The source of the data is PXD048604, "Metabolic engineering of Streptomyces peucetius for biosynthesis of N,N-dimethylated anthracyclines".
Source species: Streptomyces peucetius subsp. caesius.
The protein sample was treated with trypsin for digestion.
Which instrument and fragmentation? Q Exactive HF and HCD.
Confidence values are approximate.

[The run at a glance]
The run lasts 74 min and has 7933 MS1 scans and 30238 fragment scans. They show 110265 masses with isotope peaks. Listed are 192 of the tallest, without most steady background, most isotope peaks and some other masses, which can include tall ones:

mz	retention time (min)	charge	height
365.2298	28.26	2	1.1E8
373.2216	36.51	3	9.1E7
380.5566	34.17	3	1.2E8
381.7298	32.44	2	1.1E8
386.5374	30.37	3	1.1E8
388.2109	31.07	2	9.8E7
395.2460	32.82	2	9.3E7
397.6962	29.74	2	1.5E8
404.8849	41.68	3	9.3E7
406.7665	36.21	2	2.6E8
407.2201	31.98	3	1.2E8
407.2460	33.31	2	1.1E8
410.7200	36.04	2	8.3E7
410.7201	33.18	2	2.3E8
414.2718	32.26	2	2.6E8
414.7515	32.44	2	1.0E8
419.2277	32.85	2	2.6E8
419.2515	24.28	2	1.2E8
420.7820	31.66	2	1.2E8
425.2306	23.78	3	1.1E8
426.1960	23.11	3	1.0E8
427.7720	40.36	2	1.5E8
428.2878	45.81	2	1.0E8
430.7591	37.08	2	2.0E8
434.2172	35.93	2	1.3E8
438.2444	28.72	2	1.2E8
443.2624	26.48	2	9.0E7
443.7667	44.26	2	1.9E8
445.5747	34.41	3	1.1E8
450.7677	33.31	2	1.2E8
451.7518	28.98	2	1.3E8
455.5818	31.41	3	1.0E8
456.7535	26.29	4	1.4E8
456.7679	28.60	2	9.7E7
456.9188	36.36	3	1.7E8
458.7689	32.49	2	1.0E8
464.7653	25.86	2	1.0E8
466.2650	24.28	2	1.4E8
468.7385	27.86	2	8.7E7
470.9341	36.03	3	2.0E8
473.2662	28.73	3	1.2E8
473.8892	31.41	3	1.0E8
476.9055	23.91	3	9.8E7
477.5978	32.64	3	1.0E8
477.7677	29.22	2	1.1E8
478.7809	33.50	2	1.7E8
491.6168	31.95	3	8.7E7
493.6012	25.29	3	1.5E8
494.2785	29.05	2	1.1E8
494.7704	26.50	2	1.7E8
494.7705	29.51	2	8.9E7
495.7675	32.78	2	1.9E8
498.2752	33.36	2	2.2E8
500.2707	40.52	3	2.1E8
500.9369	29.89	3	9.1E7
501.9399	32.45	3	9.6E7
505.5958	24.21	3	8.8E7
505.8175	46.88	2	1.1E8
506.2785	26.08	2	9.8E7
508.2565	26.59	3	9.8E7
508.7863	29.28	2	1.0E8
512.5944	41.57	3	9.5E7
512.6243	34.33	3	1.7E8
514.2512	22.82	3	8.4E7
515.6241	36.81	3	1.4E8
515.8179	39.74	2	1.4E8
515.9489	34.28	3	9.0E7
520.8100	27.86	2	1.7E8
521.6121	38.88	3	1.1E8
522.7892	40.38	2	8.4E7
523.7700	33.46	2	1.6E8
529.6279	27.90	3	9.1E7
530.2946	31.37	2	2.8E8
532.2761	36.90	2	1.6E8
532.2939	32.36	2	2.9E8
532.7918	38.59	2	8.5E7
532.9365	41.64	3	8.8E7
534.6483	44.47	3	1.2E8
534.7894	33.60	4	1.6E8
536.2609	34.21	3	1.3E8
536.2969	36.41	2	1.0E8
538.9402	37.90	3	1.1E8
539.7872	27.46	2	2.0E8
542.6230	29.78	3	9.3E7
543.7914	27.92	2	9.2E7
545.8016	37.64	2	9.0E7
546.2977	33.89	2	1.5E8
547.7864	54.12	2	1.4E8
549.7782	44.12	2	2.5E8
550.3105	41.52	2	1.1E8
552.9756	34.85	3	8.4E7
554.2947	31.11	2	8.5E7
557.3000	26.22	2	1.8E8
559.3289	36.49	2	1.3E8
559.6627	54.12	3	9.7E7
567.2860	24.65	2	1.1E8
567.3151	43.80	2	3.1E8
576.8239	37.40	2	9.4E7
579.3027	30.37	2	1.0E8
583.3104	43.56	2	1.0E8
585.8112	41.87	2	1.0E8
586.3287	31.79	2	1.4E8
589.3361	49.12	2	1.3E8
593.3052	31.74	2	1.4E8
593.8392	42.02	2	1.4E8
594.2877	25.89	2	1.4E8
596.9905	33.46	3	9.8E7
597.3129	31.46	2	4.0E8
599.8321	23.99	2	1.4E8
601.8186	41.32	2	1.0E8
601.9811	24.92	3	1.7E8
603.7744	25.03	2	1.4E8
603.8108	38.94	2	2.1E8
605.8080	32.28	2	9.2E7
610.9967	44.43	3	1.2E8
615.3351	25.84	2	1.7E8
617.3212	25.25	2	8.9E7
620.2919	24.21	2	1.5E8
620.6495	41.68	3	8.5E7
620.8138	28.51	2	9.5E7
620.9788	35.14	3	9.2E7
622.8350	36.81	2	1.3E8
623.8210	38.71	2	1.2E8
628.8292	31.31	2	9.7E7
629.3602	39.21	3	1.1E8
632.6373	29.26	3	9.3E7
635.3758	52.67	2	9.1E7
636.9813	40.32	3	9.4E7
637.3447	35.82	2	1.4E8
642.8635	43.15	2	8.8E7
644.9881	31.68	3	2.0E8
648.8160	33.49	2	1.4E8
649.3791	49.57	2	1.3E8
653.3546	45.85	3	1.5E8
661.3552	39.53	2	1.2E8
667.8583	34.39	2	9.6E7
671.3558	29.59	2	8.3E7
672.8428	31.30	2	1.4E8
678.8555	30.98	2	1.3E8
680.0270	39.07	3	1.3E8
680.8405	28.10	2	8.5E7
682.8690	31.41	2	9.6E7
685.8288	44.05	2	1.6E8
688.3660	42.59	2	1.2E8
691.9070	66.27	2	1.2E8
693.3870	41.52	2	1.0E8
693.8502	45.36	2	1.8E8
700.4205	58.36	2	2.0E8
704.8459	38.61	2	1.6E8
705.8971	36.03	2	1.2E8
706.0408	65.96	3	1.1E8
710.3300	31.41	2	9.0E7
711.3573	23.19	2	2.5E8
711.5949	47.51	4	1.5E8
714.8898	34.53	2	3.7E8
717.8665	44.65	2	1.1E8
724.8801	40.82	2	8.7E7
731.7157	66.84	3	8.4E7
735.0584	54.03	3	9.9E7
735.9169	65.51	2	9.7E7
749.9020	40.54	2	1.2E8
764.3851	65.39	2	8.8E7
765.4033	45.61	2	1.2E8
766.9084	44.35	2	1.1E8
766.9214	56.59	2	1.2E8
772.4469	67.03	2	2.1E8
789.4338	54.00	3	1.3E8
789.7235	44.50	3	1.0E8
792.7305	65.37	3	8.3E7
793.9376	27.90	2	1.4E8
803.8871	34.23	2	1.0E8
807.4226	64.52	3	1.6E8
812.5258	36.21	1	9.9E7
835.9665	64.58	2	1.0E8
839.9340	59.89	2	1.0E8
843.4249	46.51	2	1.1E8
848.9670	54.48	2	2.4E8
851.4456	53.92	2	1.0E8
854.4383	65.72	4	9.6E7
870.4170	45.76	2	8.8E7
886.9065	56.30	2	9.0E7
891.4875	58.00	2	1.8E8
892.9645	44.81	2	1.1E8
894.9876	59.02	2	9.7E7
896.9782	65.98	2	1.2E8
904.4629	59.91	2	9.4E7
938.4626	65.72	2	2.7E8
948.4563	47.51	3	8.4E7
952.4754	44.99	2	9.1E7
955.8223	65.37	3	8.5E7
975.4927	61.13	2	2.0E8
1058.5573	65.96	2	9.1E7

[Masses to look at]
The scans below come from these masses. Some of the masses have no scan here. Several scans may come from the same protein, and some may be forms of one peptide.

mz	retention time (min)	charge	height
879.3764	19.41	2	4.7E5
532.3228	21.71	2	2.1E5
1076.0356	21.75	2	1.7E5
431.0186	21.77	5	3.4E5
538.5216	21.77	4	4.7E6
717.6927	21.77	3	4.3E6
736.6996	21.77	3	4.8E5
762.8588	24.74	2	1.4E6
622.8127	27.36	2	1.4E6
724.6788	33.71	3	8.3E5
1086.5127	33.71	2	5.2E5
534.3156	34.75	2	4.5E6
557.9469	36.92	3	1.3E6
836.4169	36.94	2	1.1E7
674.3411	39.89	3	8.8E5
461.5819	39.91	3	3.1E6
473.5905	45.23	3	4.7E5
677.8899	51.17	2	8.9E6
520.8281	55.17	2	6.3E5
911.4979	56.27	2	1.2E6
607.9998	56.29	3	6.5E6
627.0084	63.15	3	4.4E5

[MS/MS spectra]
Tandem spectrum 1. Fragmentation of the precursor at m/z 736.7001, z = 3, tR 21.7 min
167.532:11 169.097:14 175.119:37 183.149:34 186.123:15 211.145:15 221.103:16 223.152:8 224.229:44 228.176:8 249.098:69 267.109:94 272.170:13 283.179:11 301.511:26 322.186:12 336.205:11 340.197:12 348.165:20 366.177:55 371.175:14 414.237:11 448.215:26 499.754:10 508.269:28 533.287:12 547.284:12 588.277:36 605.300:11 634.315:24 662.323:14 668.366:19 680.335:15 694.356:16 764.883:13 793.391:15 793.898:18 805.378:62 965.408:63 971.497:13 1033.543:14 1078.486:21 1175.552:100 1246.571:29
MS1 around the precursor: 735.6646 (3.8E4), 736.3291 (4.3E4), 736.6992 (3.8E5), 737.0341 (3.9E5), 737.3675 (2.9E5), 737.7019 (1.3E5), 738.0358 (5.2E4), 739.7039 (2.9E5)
Putative peptide: EHVK[+57.0215]EPGKAPLC[+57.0215]GNSVGTDR
Conf.: moderate, 70%
Not ruled out: something else, very low, 30%
Fragment annotation: 169.097 int AP | 175.119 y1 | 183.149 int PL-CO | 186.123 int GK | 211.145 int PL | 249.098 b2-H2O | 267.109 b2 | 283.179 int PGK | 348.165 b3-H2O | 366.177 b3 | 371.175 int PLC[+57.0215] | 414.237 int VK[+57.0215]E | 448.215 y4 | 508.269 b9-H2O^2 | 533.287 b4-H2O | 547.284 y5 | 588.277 y11^2 | 634.315 y6 | 662.323 b5-H2O | 680.335 b5 | 764.883 y15^2 | 805.378 y8 | 965.408 y9 | 971.497 y18^2 | 1033.543 b9 | 1078.486 y10 | 1175.552 y11 | 1246.571 y12

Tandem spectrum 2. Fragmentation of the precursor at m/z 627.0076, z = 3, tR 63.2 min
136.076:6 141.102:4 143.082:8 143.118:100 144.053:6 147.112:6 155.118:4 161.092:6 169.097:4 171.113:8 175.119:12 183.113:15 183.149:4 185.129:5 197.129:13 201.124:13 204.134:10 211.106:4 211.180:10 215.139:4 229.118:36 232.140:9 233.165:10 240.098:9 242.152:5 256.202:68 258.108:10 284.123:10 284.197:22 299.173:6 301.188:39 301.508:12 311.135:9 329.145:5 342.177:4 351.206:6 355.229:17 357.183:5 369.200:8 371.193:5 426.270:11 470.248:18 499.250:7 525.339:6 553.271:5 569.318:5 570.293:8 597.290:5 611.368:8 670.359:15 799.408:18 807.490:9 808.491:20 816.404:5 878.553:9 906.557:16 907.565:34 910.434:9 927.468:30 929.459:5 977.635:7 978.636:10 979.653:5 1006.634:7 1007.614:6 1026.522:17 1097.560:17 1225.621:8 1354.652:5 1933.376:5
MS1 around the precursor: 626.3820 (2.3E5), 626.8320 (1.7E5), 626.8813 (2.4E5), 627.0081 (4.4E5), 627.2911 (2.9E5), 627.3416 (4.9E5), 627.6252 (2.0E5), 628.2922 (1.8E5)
Putative peptide: [+57.0215]-LLAAVEQAVQETVTHGR
Conf.: high, 90%
Fragment annotation: 143.082 int AA | 143.118 a1 | 171.113 b1 | 175.119 y1 | 183.113 int TV-H2O | 185.129 int LA | 201.124 int TV | 211.106 int VE-H2O | 229.118 int VE | 232.140 y2 | 240.098 int EQ-H2O | 242.152 int AAV | 256.202 a2 | 258.108 int EQ | 284.197 b2 | 299.173 int QAV | 311.135 int EQA-H2O | 329.145 int EQA | 355.229 b3 | 369.200 y3 | 371.193 int AAVE | 426.270 b4 | 470.248 y4 | 525.339 b5 | 569.318 y5 | 670.359 y6 | 799.408 y7 | 910.434 y8-NH3 | 927.468 y8 | 1026.522 y9 | 1097.560 y10 | 1225.621 y11 | 1354.652 y12

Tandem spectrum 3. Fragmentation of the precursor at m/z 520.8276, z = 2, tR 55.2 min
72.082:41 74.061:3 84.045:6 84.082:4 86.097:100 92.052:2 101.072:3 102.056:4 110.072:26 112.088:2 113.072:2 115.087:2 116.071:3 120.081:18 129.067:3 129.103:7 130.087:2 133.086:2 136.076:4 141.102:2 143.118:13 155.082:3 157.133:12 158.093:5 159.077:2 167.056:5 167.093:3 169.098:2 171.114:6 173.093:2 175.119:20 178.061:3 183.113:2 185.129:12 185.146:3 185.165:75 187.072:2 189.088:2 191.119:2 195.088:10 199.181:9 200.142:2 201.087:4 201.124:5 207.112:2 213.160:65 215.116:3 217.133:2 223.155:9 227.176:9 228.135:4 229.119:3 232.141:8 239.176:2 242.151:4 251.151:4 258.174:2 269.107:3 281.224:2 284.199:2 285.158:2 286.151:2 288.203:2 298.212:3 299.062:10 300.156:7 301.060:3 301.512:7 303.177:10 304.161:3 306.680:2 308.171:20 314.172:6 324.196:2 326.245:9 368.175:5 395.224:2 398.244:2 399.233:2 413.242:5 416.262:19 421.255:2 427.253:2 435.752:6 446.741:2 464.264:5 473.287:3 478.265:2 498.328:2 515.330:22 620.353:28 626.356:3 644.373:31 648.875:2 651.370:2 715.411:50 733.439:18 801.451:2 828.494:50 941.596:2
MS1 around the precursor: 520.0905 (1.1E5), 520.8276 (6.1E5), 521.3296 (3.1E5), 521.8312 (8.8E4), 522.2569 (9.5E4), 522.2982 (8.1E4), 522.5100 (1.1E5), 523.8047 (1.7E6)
Putative peptide: VLLAEVLAGR
Conf.: very high, 99%
Fragment annotation: 72.082 immonium V | 84.045 immonium E-H2O | 86.097 immonium L/I | 101.072 int AG-CO | 102.056 immonium E | 112.088 immonium R-NH3 | 129.067 int AG | 157.133 int LA-CO | 158.093 y1-NH3 | 173.093 int AE-CO | 175.119 y1 | 185.129 int LA | 185.165 a2 | 199.181 int LL-CO | 201.087 int AE | 201.124 int EV-CO | 213.160 b2 | 215.116 y2-NH3 | 227.176 int LL | 229.119 int EV | 232.141 y2 | 242.151 int LAG | 284.199 int VLA | 286.151 y3-NH3 | 298.212 int LLA | 300.156 int AEV | 303.177 y3 | 314.172 int LAE | 326.245 b3 | 399.233 y4-NH3 | 413.242 int LAEV | 416.262 y4 | 427.253 int LLAE | 515.330 y5 | 644.373 y6 | 715.411 y7 | 828.494 y8

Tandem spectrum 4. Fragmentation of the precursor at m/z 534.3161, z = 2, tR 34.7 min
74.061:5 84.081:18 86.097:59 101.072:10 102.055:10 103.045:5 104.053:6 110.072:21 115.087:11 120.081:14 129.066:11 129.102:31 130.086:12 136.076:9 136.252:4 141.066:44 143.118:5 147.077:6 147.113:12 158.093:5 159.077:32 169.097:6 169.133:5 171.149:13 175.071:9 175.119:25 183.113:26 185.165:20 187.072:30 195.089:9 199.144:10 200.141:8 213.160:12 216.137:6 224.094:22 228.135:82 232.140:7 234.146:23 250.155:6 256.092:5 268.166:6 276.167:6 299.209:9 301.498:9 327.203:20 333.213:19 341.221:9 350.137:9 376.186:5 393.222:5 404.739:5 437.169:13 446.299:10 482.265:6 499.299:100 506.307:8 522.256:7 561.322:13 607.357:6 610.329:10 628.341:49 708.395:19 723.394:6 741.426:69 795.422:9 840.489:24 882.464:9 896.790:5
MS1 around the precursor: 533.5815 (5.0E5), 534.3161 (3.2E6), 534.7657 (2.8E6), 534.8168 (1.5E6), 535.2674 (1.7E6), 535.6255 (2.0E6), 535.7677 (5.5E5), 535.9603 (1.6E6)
Putative peptide: GAVVIEPAVGR
Conf.: very high, 99%
Fragment annotation: 86.097 immonium L/I | 101.072 a2 | 102.055 immonium E | 129.066 b2 | 158.093 y1-NH3 | 169.097 int PA | 171.149 int VV-CO | 175.119 y1 | 185.165 int VI-CO | 199.144 int VV | 200.141 a3 | 213.160 int VI | 228.135 b3 | 232.140 y2 | 250.155 y5^2 | 268.166 int PAV | 299.209 a4 | 327.203 b4 | 499.299 y5 | 610.329 y6-H2O | 628.341 y6 | 741.426 y7 | 840.489 y8

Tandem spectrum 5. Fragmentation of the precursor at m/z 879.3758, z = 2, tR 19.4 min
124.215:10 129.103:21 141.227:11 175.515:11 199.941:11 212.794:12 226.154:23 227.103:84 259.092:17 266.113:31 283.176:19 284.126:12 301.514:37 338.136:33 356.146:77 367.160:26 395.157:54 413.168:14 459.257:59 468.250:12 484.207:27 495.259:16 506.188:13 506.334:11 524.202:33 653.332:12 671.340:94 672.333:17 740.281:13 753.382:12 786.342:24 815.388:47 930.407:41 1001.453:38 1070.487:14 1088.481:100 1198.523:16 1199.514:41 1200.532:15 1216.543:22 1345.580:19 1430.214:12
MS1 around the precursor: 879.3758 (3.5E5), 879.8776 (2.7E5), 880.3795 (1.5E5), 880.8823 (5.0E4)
Putative peptide: EGPEEQSADGSPDGPKGT
Conf.: very high, 99%
Fragment annotation: 226.154 int PK | 227.103 int PE | 259.092 int EE | 266.113 b3-H2O | 283.176 int GPK | 284.126 b3 | 338.136 int PEE-H2O | 356.146 int PEE | 367.160 int PDGP | 395.157 b4-H2O | 413.168 b4 | 459.257 y5 | 484.207 int PEEQ | 495.259 int PDGPK | 524.202 b5-H2O | 653.332 y7-H2O | 671.340 y7 | 740.281 b7-NH3 | 786.342 y16^2 | 815.388 y9 | 930.407 y10 | 1001.453 y11 | 1070.487 y12-H2O | 1088.481 y12 | 1198.523 y13-H2O | 1199.514 y13-NH3 | 1216.543 y13 | 1345.580 y14

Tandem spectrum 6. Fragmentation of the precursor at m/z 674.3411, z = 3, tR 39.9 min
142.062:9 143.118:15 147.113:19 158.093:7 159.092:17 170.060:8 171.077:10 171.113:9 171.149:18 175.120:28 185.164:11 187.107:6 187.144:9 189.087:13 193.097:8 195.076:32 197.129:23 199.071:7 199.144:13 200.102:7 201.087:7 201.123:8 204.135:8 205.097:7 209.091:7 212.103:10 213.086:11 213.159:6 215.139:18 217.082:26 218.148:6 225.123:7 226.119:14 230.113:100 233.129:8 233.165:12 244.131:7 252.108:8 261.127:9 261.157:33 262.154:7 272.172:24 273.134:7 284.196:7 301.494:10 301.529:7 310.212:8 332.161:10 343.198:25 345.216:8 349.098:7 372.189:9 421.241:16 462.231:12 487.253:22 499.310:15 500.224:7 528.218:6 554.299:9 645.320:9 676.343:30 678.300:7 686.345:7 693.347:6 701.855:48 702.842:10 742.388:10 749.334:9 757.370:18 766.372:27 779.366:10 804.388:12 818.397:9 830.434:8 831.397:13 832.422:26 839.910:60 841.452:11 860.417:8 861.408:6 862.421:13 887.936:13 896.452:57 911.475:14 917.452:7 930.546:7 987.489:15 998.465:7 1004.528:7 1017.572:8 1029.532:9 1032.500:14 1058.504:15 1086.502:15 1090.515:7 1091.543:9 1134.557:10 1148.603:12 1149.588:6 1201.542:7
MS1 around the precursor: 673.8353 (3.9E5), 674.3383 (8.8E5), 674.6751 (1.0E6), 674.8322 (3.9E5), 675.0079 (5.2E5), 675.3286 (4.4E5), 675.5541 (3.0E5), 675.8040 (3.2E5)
Putative peptide: TQLFEGGHFYVNEARPR
Conf.: very high, 99%
Fragment annotation: 158.093 y1-NH3 | 175.120 y1 | 201.087 int EA | 212.103 b2-H2O | 213.086 b2-NH3 | 230.113 b2 | 252.108 int GGH | 272.172 y2 | 343.198 b3 | 421.241 y7^2 | 499.310 y4 | 693.347 y12-NH3^2 | 701.855 y12^2 | 742.388 y6 | 757.370 y13-H2O^2 | 766.372 y13^2 | 831.397 y14-NH3^2 | 839.910 y14^2 | 887.936 y15-NH3^2 | 896.452 y15^2 | 1004.528 y8

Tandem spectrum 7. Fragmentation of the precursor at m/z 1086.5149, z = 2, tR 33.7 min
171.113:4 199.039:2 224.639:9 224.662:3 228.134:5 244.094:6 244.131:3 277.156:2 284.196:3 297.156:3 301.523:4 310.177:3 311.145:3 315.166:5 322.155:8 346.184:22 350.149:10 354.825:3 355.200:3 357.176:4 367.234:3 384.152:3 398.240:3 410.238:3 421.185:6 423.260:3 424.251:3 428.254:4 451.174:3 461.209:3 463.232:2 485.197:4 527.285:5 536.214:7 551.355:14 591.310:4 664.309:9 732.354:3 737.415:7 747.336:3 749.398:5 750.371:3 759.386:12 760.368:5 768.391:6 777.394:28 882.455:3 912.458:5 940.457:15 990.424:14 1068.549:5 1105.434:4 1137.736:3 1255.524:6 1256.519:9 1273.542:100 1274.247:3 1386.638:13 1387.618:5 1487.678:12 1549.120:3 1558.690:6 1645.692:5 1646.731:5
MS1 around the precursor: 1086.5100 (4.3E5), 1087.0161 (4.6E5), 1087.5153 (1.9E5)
Putative peptide: AVINESATLPADNEANTDGNR
Conf.: very high, 99%
Fragment annotation: 171.113 b2 | 228.134 int IN | 244.094 int NE | 284.196 b3 | 346.184 y3 | 357.176 int INE | 398.240 b4 | 461.209 y4 | 527.285 b5 | 747.336 y7 | 768.391 b8-H2O | 882.455 b9-NH3 | 990.424 y9 | 1105.434 y10 | 1255.524 y12-H2O | 1256.519 y12-NH3 | 1273.542 y12 | 1386.638 y13 | 1487.678 y14 | 1558.690 y15

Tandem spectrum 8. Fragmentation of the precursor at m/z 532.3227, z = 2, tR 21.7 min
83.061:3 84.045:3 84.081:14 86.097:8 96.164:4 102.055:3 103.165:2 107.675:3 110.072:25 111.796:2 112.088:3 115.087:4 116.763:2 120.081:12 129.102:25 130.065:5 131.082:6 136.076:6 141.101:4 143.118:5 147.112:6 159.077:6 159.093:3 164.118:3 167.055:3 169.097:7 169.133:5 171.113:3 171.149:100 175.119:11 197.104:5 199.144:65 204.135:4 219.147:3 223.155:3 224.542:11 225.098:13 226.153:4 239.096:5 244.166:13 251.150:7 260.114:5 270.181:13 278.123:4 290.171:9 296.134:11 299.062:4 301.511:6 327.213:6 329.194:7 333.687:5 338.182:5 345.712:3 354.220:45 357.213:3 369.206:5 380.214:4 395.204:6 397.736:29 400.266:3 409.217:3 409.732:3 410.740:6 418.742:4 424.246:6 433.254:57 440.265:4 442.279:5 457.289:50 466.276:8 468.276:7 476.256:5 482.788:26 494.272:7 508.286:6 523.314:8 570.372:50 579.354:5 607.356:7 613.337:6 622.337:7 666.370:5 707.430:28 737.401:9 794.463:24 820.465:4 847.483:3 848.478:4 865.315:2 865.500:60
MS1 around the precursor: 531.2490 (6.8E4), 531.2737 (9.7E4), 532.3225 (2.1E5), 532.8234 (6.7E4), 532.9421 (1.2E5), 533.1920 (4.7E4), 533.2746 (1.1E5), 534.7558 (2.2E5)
Putative peptide: unassigned

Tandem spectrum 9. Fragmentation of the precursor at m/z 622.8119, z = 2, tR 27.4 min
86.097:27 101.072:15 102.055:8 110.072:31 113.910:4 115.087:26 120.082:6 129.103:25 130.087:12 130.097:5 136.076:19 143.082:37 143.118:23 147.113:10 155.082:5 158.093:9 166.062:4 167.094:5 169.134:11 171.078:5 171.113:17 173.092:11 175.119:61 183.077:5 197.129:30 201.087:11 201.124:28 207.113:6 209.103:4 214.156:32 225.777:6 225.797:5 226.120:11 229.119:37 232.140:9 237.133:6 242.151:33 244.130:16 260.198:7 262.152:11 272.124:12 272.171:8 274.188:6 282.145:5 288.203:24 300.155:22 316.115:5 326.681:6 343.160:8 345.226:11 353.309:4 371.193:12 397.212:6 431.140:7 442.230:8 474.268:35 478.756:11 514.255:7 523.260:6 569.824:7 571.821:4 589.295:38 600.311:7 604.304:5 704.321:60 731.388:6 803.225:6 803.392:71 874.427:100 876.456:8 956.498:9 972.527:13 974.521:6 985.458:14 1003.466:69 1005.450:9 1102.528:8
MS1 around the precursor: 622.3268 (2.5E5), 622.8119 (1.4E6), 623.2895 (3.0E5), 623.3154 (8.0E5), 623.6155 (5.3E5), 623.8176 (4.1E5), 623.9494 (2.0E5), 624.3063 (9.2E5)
Putative peptide: AAVEAVDDEAVR
Conf.: very high, 99%
Fragment annotation: 102.055 immonium E | 115.087 a2 | 143.082 b2 | 143.118 int AV-CO | 158.093 y1-NH3 | 171.113 int AV | 173.092 int EA-CO | 175.119 y1 | 183.077 int EA-H2O | 201.087 int EA | 201.124 int VE-CO | 214.156 a3 | 229.119 int VE | 242.151 b3 | 274.188 y2 | 282.145 int AVE-H2O | 300.155 int AVE | 316.115 int DEA | 345.226 y3 | 371.193 b4 | 431.140 int DDEA | 442.230 b5 | 474.268 y4 | 589.295 y5 | 704.321 y6 | 803.392 y7 | 874.427 y8 | 985.458 y9-H2O | 1003.466 y9

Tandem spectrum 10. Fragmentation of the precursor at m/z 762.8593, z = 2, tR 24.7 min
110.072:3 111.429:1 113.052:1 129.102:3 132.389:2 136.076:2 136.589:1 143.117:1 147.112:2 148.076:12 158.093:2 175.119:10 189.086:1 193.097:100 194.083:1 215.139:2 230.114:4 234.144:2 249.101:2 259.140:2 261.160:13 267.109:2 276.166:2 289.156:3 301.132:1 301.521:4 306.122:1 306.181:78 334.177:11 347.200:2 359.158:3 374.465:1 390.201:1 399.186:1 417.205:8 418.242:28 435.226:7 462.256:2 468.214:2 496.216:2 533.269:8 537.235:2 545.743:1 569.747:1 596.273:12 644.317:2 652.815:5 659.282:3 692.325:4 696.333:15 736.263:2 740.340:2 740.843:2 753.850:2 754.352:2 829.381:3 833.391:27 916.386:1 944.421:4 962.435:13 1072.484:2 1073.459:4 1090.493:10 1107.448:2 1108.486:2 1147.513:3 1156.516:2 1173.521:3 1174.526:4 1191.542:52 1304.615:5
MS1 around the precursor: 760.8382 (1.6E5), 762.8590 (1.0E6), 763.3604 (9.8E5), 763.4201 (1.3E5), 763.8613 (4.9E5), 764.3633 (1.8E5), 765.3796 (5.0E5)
Putative peptide: none found

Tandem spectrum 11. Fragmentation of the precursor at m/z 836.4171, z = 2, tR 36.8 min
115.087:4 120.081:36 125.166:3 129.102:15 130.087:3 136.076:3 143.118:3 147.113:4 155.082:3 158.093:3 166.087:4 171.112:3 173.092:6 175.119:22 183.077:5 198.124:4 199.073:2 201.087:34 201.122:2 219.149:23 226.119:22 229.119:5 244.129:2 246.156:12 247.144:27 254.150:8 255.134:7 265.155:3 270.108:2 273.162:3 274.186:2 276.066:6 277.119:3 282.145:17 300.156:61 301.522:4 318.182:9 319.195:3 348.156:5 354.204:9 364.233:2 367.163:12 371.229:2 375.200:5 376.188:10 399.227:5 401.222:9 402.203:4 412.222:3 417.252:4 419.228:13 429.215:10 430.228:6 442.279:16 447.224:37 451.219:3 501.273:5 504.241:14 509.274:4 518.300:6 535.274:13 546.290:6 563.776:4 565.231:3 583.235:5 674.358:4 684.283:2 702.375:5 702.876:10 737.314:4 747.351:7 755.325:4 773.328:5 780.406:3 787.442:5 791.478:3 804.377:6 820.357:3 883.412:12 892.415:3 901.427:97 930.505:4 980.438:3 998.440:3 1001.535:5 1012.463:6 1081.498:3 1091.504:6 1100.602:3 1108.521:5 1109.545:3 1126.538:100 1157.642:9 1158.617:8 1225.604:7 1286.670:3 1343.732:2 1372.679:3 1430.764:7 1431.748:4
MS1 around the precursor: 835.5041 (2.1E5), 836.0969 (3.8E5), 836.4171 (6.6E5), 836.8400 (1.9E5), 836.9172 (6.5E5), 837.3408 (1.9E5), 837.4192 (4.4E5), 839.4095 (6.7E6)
Putative peptide: EAVFVPQPGPDSETAK
Conf.: very high, 99%
Fragment annotation: 120.081 immonium F | 129.102 y1-H2O | 130.087 y1-NH3 | 143.118 int AV-CO | 147.113 y1 | 155.082 int PG | 171.112 int AV | 173.092 a2 | 183.077 b2-H2O | 198.124 int PQ-CO | 201.087 b2 | 201.122 y2-NH3 | 219.149 int VF-CO | 226.119 int PQ | 247.144 int VF | 270.108 int GPD | 282.145 b3-H2O | 300.156 b3 | 318.182 int AVF | 319.195 y3 | 367.163 int PGPD | 417.252 int AVFV | 419.228 a4 | 429.215 b4-H2O | 430.228 y4-H2O | 447.224 b4 | 451.219 y9^2 | 518.300 a5 | 535.274 y5 | 546.290 b5 | 563.776 y11^2 | 583.235 int PGPDSE | 747.351 y7 | 804.377 y8 | 883.412 y9-H2O | 901.427 y9 | 1012.463 y10-NH3 | 1108.521 y11-H2O | 1126.538 y11 | 1225.604 y12 | 1372.679 y13
Probably mixed in: IKSSVGVDVIGGNVATR/2 at m/z 836.48, with 175.119 y1 | 674.358 y7 | 787.442 y8 | 1001.535 y10 | 1100.602 y11 | 1343.732 y14 | 1430.764 y15

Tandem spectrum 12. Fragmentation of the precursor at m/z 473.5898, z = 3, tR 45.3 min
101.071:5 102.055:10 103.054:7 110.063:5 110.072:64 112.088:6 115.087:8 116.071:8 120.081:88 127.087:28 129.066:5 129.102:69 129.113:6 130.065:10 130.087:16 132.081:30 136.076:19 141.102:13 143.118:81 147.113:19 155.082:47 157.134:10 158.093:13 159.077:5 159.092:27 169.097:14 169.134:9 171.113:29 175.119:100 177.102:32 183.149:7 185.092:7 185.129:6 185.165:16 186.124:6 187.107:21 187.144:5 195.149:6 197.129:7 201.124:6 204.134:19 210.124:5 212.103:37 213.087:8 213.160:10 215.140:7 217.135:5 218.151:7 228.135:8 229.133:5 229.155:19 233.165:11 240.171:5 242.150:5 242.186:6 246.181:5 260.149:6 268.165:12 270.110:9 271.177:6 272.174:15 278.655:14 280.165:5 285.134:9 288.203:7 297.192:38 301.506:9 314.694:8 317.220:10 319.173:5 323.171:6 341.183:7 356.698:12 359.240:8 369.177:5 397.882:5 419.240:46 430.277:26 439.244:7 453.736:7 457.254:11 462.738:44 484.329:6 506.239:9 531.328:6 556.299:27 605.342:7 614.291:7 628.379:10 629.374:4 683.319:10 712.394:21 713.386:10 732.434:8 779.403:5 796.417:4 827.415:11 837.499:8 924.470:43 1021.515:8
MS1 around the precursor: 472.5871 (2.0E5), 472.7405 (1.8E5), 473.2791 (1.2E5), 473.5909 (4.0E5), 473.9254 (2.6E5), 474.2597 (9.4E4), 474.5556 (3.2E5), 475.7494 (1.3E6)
Putative peptide: GIGPGLPDGVHPFR
Conf.: low, 50%
Not ruled out: GLGPGLPDGVHPFR, low, 50%
Fragment annotation under the best match: 110.072 immonium H | 112.088 immonium R-NH3 | 120.081 immonium F | 129.113 immonium R | 143.118 a2 | 158.093 y1-NH3 | 171.113 b2 | 175.119 y1 | 210.124 y3^2 | 212.103 int GPG | 228.135 b3 | 268.165 int IGP | 270.110 int PDG | 278.655 y4^2 | 356.698 y6^2 | 369.177 int PDGV | 397.882 y11^3 | 419.240 y3 | 453.736 y8-H2O^2 | 462.738 y8^2 | 506.239 int PDGVH | 556.299 y4 | 712.394 y6 | 827.415 y7 | 924.470 y8

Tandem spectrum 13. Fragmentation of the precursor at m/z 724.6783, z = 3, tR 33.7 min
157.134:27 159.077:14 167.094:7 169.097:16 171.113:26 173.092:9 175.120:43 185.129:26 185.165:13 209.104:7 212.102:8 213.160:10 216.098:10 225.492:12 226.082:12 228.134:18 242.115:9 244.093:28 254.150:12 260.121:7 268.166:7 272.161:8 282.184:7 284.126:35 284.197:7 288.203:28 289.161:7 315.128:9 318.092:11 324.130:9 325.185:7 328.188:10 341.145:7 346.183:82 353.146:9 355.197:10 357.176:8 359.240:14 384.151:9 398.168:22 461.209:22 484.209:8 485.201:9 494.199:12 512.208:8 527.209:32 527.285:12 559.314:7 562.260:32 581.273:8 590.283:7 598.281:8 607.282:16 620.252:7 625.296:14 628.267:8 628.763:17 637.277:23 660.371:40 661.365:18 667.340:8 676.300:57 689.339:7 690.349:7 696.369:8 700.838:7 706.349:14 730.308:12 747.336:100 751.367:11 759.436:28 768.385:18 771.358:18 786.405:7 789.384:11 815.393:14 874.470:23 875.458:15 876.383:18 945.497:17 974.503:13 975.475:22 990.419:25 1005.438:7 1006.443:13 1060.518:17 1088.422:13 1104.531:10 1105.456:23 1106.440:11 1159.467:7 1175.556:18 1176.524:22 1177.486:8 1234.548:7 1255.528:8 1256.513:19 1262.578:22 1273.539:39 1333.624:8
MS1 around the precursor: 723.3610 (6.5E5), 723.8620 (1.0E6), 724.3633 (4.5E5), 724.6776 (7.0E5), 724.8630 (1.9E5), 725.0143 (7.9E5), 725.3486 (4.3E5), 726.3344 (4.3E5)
Same neutral mass as scan 7, in a different charge state and at about the same time. Recurring here: scan 7's b3, b5, y3, y4, y7, y9, y10 and y12.
Putative peptide: AVINESATLPADNEANTDGNR
Conf.: very high, 99%
Fragment annotation: 171.113 b2 | 175.120 y1 | 282.184 int LPA | 284.126 int PAD | 284.197 b3 | 289.161 y2 | 315.128 int NEA | 346.183 y3 | 357.176 int INE | 398.168 int PADN | 461.209 y4 | 527.209 int PADNE | 527.285 b5 | 562.260 y5 | 628.267 y12-H2O^2 | 628.763 y12-NH3^2 | 637.277 y12^2 | 667.340 b7-H2O | 676.300 y6 | 730.308 y7-NH3 | 747.336 y7 | 768.385 b8-H2O | 771.358 y15-NH3^2 | 786.405 b8 | 876.383 y8 | 990.419 y9 | 1088.422 y10-NH3 | 1105.456 y10 | 1159.467 y11-NH3 | 1255.528 y12-H2O | 1256.513 y12-NH3 | 1273.539 y12

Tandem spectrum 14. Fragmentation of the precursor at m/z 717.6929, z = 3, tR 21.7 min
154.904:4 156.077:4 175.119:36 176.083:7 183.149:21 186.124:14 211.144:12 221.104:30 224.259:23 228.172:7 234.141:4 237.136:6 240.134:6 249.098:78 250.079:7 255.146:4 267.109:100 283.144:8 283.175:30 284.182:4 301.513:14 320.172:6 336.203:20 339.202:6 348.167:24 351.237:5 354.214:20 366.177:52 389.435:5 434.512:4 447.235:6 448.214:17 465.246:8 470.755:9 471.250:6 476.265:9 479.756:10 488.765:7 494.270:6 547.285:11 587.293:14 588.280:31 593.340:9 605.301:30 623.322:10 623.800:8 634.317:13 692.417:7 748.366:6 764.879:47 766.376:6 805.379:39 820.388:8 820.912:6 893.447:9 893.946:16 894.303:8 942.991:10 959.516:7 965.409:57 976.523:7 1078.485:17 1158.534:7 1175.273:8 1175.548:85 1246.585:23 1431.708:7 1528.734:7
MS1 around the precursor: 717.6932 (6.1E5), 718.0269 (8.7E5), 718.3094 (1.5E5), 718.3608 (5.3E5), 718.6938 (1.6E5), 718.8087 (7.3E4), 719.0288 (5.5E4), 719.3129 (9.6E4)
Putative peptide: EHVKEPGKAPLC[+57.0215]GNSVGTDR
Conf.: very high, 99%
Fragment annotation: 175.119 y1 | 183.149 int PL-CO | 186.124 int GK | 211.144 int PL | 228.172 int VK | 237.136 int HV | 249.098 b2-H2O | 267.109 b2 | 283.175 int PGK | 348.167 b3-H2O | 354.214 int PGKA | 366.177 b3 | 448.214 y4 | 476.265 b4-H2O | 479.756 b9-H2O^2 | 488.765 b9^2 | 494.270 b4 | 547.285 y5 | 588.280 y11^2 | 605.301 b5-H2O | 623.322 b5 | 623.800 y12^2 | 634.317 y6 | 748.366 y7 | 764.879 y15^2 | 805.379 y8 | 820.388 y16-H2O^2 | 893.447 y17^2 | 893.946 y17^2 iso1 | 942.991 y18^2 | 965.409 y9 | 976.523 b9 | 1078.485 y10 | 1158.534 y11-NH3 | 1175.548 y11 | 1246.585 y12 | 1431.708 y14 | 1528.734 y15

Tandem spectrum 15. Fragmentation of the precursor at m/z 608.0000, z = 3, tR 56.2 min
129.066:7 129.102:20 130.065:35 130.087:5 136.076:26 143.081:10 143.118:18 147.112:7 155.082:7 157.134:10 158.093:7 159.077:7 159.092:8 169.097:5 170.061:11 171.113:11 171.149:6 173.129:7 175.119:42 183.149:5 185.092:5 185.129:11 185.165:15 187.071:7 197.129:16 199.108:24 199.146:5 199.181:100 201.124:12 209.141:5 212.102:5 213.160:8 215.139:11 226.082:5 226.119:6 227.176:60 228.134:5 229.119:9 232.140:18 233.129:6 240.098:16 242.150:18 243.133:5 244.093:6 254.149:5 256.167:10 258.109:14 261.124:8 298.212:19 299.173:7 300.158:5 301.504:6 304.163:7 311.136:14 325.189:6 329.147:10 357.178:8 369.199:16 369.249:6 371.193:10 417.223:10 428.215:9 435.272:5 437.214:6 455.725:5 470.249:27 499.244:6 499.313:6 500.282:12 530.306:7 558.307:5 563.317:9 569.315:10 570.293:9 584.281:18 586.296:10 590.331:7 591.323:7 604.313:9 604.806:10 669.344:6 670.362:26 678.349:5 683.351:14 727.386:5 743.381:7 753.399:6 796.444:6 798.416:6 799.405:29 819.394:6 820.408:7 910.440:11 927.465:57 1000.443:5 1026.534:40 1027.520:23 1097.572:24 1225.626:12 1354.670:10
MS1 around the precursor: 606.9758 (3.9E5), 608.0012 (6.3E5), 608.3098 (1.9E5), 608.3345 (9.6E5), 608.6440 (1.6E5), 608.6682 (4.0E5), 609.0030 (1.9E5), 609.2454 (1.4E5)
Compared with scan 2, the neutral mass is about 57.02 Da lighter. Recurring here: scan 2's y5, y6, y7, y8, y9, y10, y11 and y12. Moved by the same mass: scan 2's b2 to 227.176, b3 to 298.212, b4 to 369.249.
Putative peptide: LLAAVEQAVQETVTHGR
Conf.: very high, 99%
Fragment annotation: 143.081 int AA | 143.118 int AV-CO | 157.134 int LA-CO | 158.093 y1-NH3 | 171.113 int AV | 173.129 int TV-CO | 175.119 y1 | 185.129 int LA | 199.181 a2 | 201.124 int TV | 227.176 b2 | 228.134 int VQ | 229.119 int VE | 232.140 y2 | 240.098 int EQ-H2O | 242.150 int AAV | 256.167 int LAA | 258.109 int EQ | 298.212 b3 | 299.173 int QAV | 300.158 int AVE | 311.136 int EQA-H2O | 329.147 int EQA | 357.178 int VEQ | 369.199 y3 | 369.249 b4 | 371.193 int AAVE | 428.215 int AVEQ | 455.725 y8-NH3^2 | 470.249 y4 | 569.315 y5 | 604.313 y11-H2O^2 | 604.806 y11-NH3^2 | 670.362 y6 | 798.416 y15^2 | 799.405 y7 | 910.440 y8-NH3 | 927.465 y8 | 1026.534 y9 | 1097.572 y10 | 1225.626 y11 | 1354.670 y12

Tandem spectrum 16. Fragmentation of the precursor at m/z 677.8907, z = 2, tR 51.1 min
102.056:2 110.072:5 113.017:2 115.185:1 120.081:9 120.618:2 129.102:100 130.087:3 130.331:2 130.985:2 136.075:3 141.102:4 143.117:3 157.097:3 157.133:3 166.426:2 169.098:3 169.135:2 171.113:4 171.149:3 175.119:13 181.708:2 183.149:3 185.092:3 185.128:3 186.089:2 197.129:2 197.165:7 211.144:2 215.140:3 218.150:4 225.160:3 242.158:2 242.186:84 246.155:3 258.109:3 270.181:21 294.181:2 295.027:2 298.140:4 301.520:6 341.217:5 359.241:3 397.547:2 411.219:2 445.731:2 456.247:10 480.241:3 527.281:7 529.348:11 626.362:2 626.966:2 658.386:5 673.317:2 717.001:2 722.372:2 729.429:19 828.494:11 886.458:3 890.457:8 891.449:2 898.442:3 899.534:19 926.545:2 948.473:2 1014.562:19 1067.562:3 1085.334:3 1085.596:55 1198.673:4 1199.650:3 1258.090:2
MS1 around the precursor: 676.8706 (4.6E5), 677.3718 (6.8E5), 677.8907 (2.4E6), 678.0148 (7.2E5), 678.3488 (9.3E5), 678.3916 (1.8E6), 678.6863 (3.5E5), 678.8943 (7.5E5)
Putative peptide: no reliable match

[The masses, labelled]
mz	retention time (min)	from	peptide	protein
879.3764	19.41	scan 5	EGPEEQSADGSPDGPKGT	-
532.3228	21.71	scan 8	unknown	-
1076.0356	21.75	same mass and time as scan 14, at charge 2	EHVKEPGKAPLC[+57.0215]GNSVGTDR	orn
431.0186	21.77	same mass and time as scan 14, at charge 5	EHVKEPGKAPLC[+57.0215]GNSVGTDR	orn
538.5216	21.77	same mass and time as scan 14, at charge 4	EHVKEPGKAPLC[+57.0215]GNSVGTDR	orn
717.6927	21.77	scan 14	EHVKEPGKAPLC[+57.0215]GNSVGTDR	orn
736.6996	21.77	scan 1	EHVK[+57.0215]EPGKAPLC[+57.0215]GNSVGTDR (uncertain)	orn, if the peptide is right
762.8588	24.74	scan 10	unknown	-
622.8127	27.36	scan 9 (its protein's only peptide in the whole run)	AAVEAVDDEAVR	CDP-alcohol phosphatidyltransferase family protein (A0ABY6IM37) (rests on one peptide)
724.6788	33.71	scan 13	AVINESATLPADNEANTDGNR	-
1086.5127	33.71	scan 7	AVINESATLPADNEANTDGNR	-
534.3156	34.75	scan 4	GAVVIEPAVGR	-
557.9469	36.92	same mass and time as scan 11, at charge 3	EAVFVPQPGPDSETAK	orn
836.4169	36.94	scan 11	EAVFVPQPGPDSETAK	orn
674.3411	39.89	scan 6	TQLFEGGHFYVNEARPR	-
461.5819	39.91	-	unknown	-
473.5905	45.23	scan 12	GIGPGLPDGVHPFR (I or L uncertain)	FAD-dependent oxidoreductase (A0ABY6I5A7)
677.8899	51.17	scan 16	unknown	-
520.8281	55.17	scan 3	VLLAEVLAGR	FAD-dependent oxidoreductase (A0ABY6I5A7)
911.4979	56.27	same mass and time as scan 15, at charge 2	LLAAVEQAVQETVTHGR	-
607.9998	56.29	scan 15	LLAAVEQAVQETVTHGR	-
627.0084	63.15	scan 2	[+57.0215]-LLAAVEQAVQETVTHGR	-

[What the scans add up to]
- Scans 3 and 12: 2 peptides of FAD-dependent oxidoreductase (OGH68_11300, A0ABY6I5A7). These scans cover residues 41-50 and 107-120 of its 398 residues.
- Scans 11 and 14: 2 peptides of Oligoribonuclease (orn, A0ABY6I8E4). These scans cover residues 91-110 and 174-189 of its 200 residues. Scan 1 may belong here too.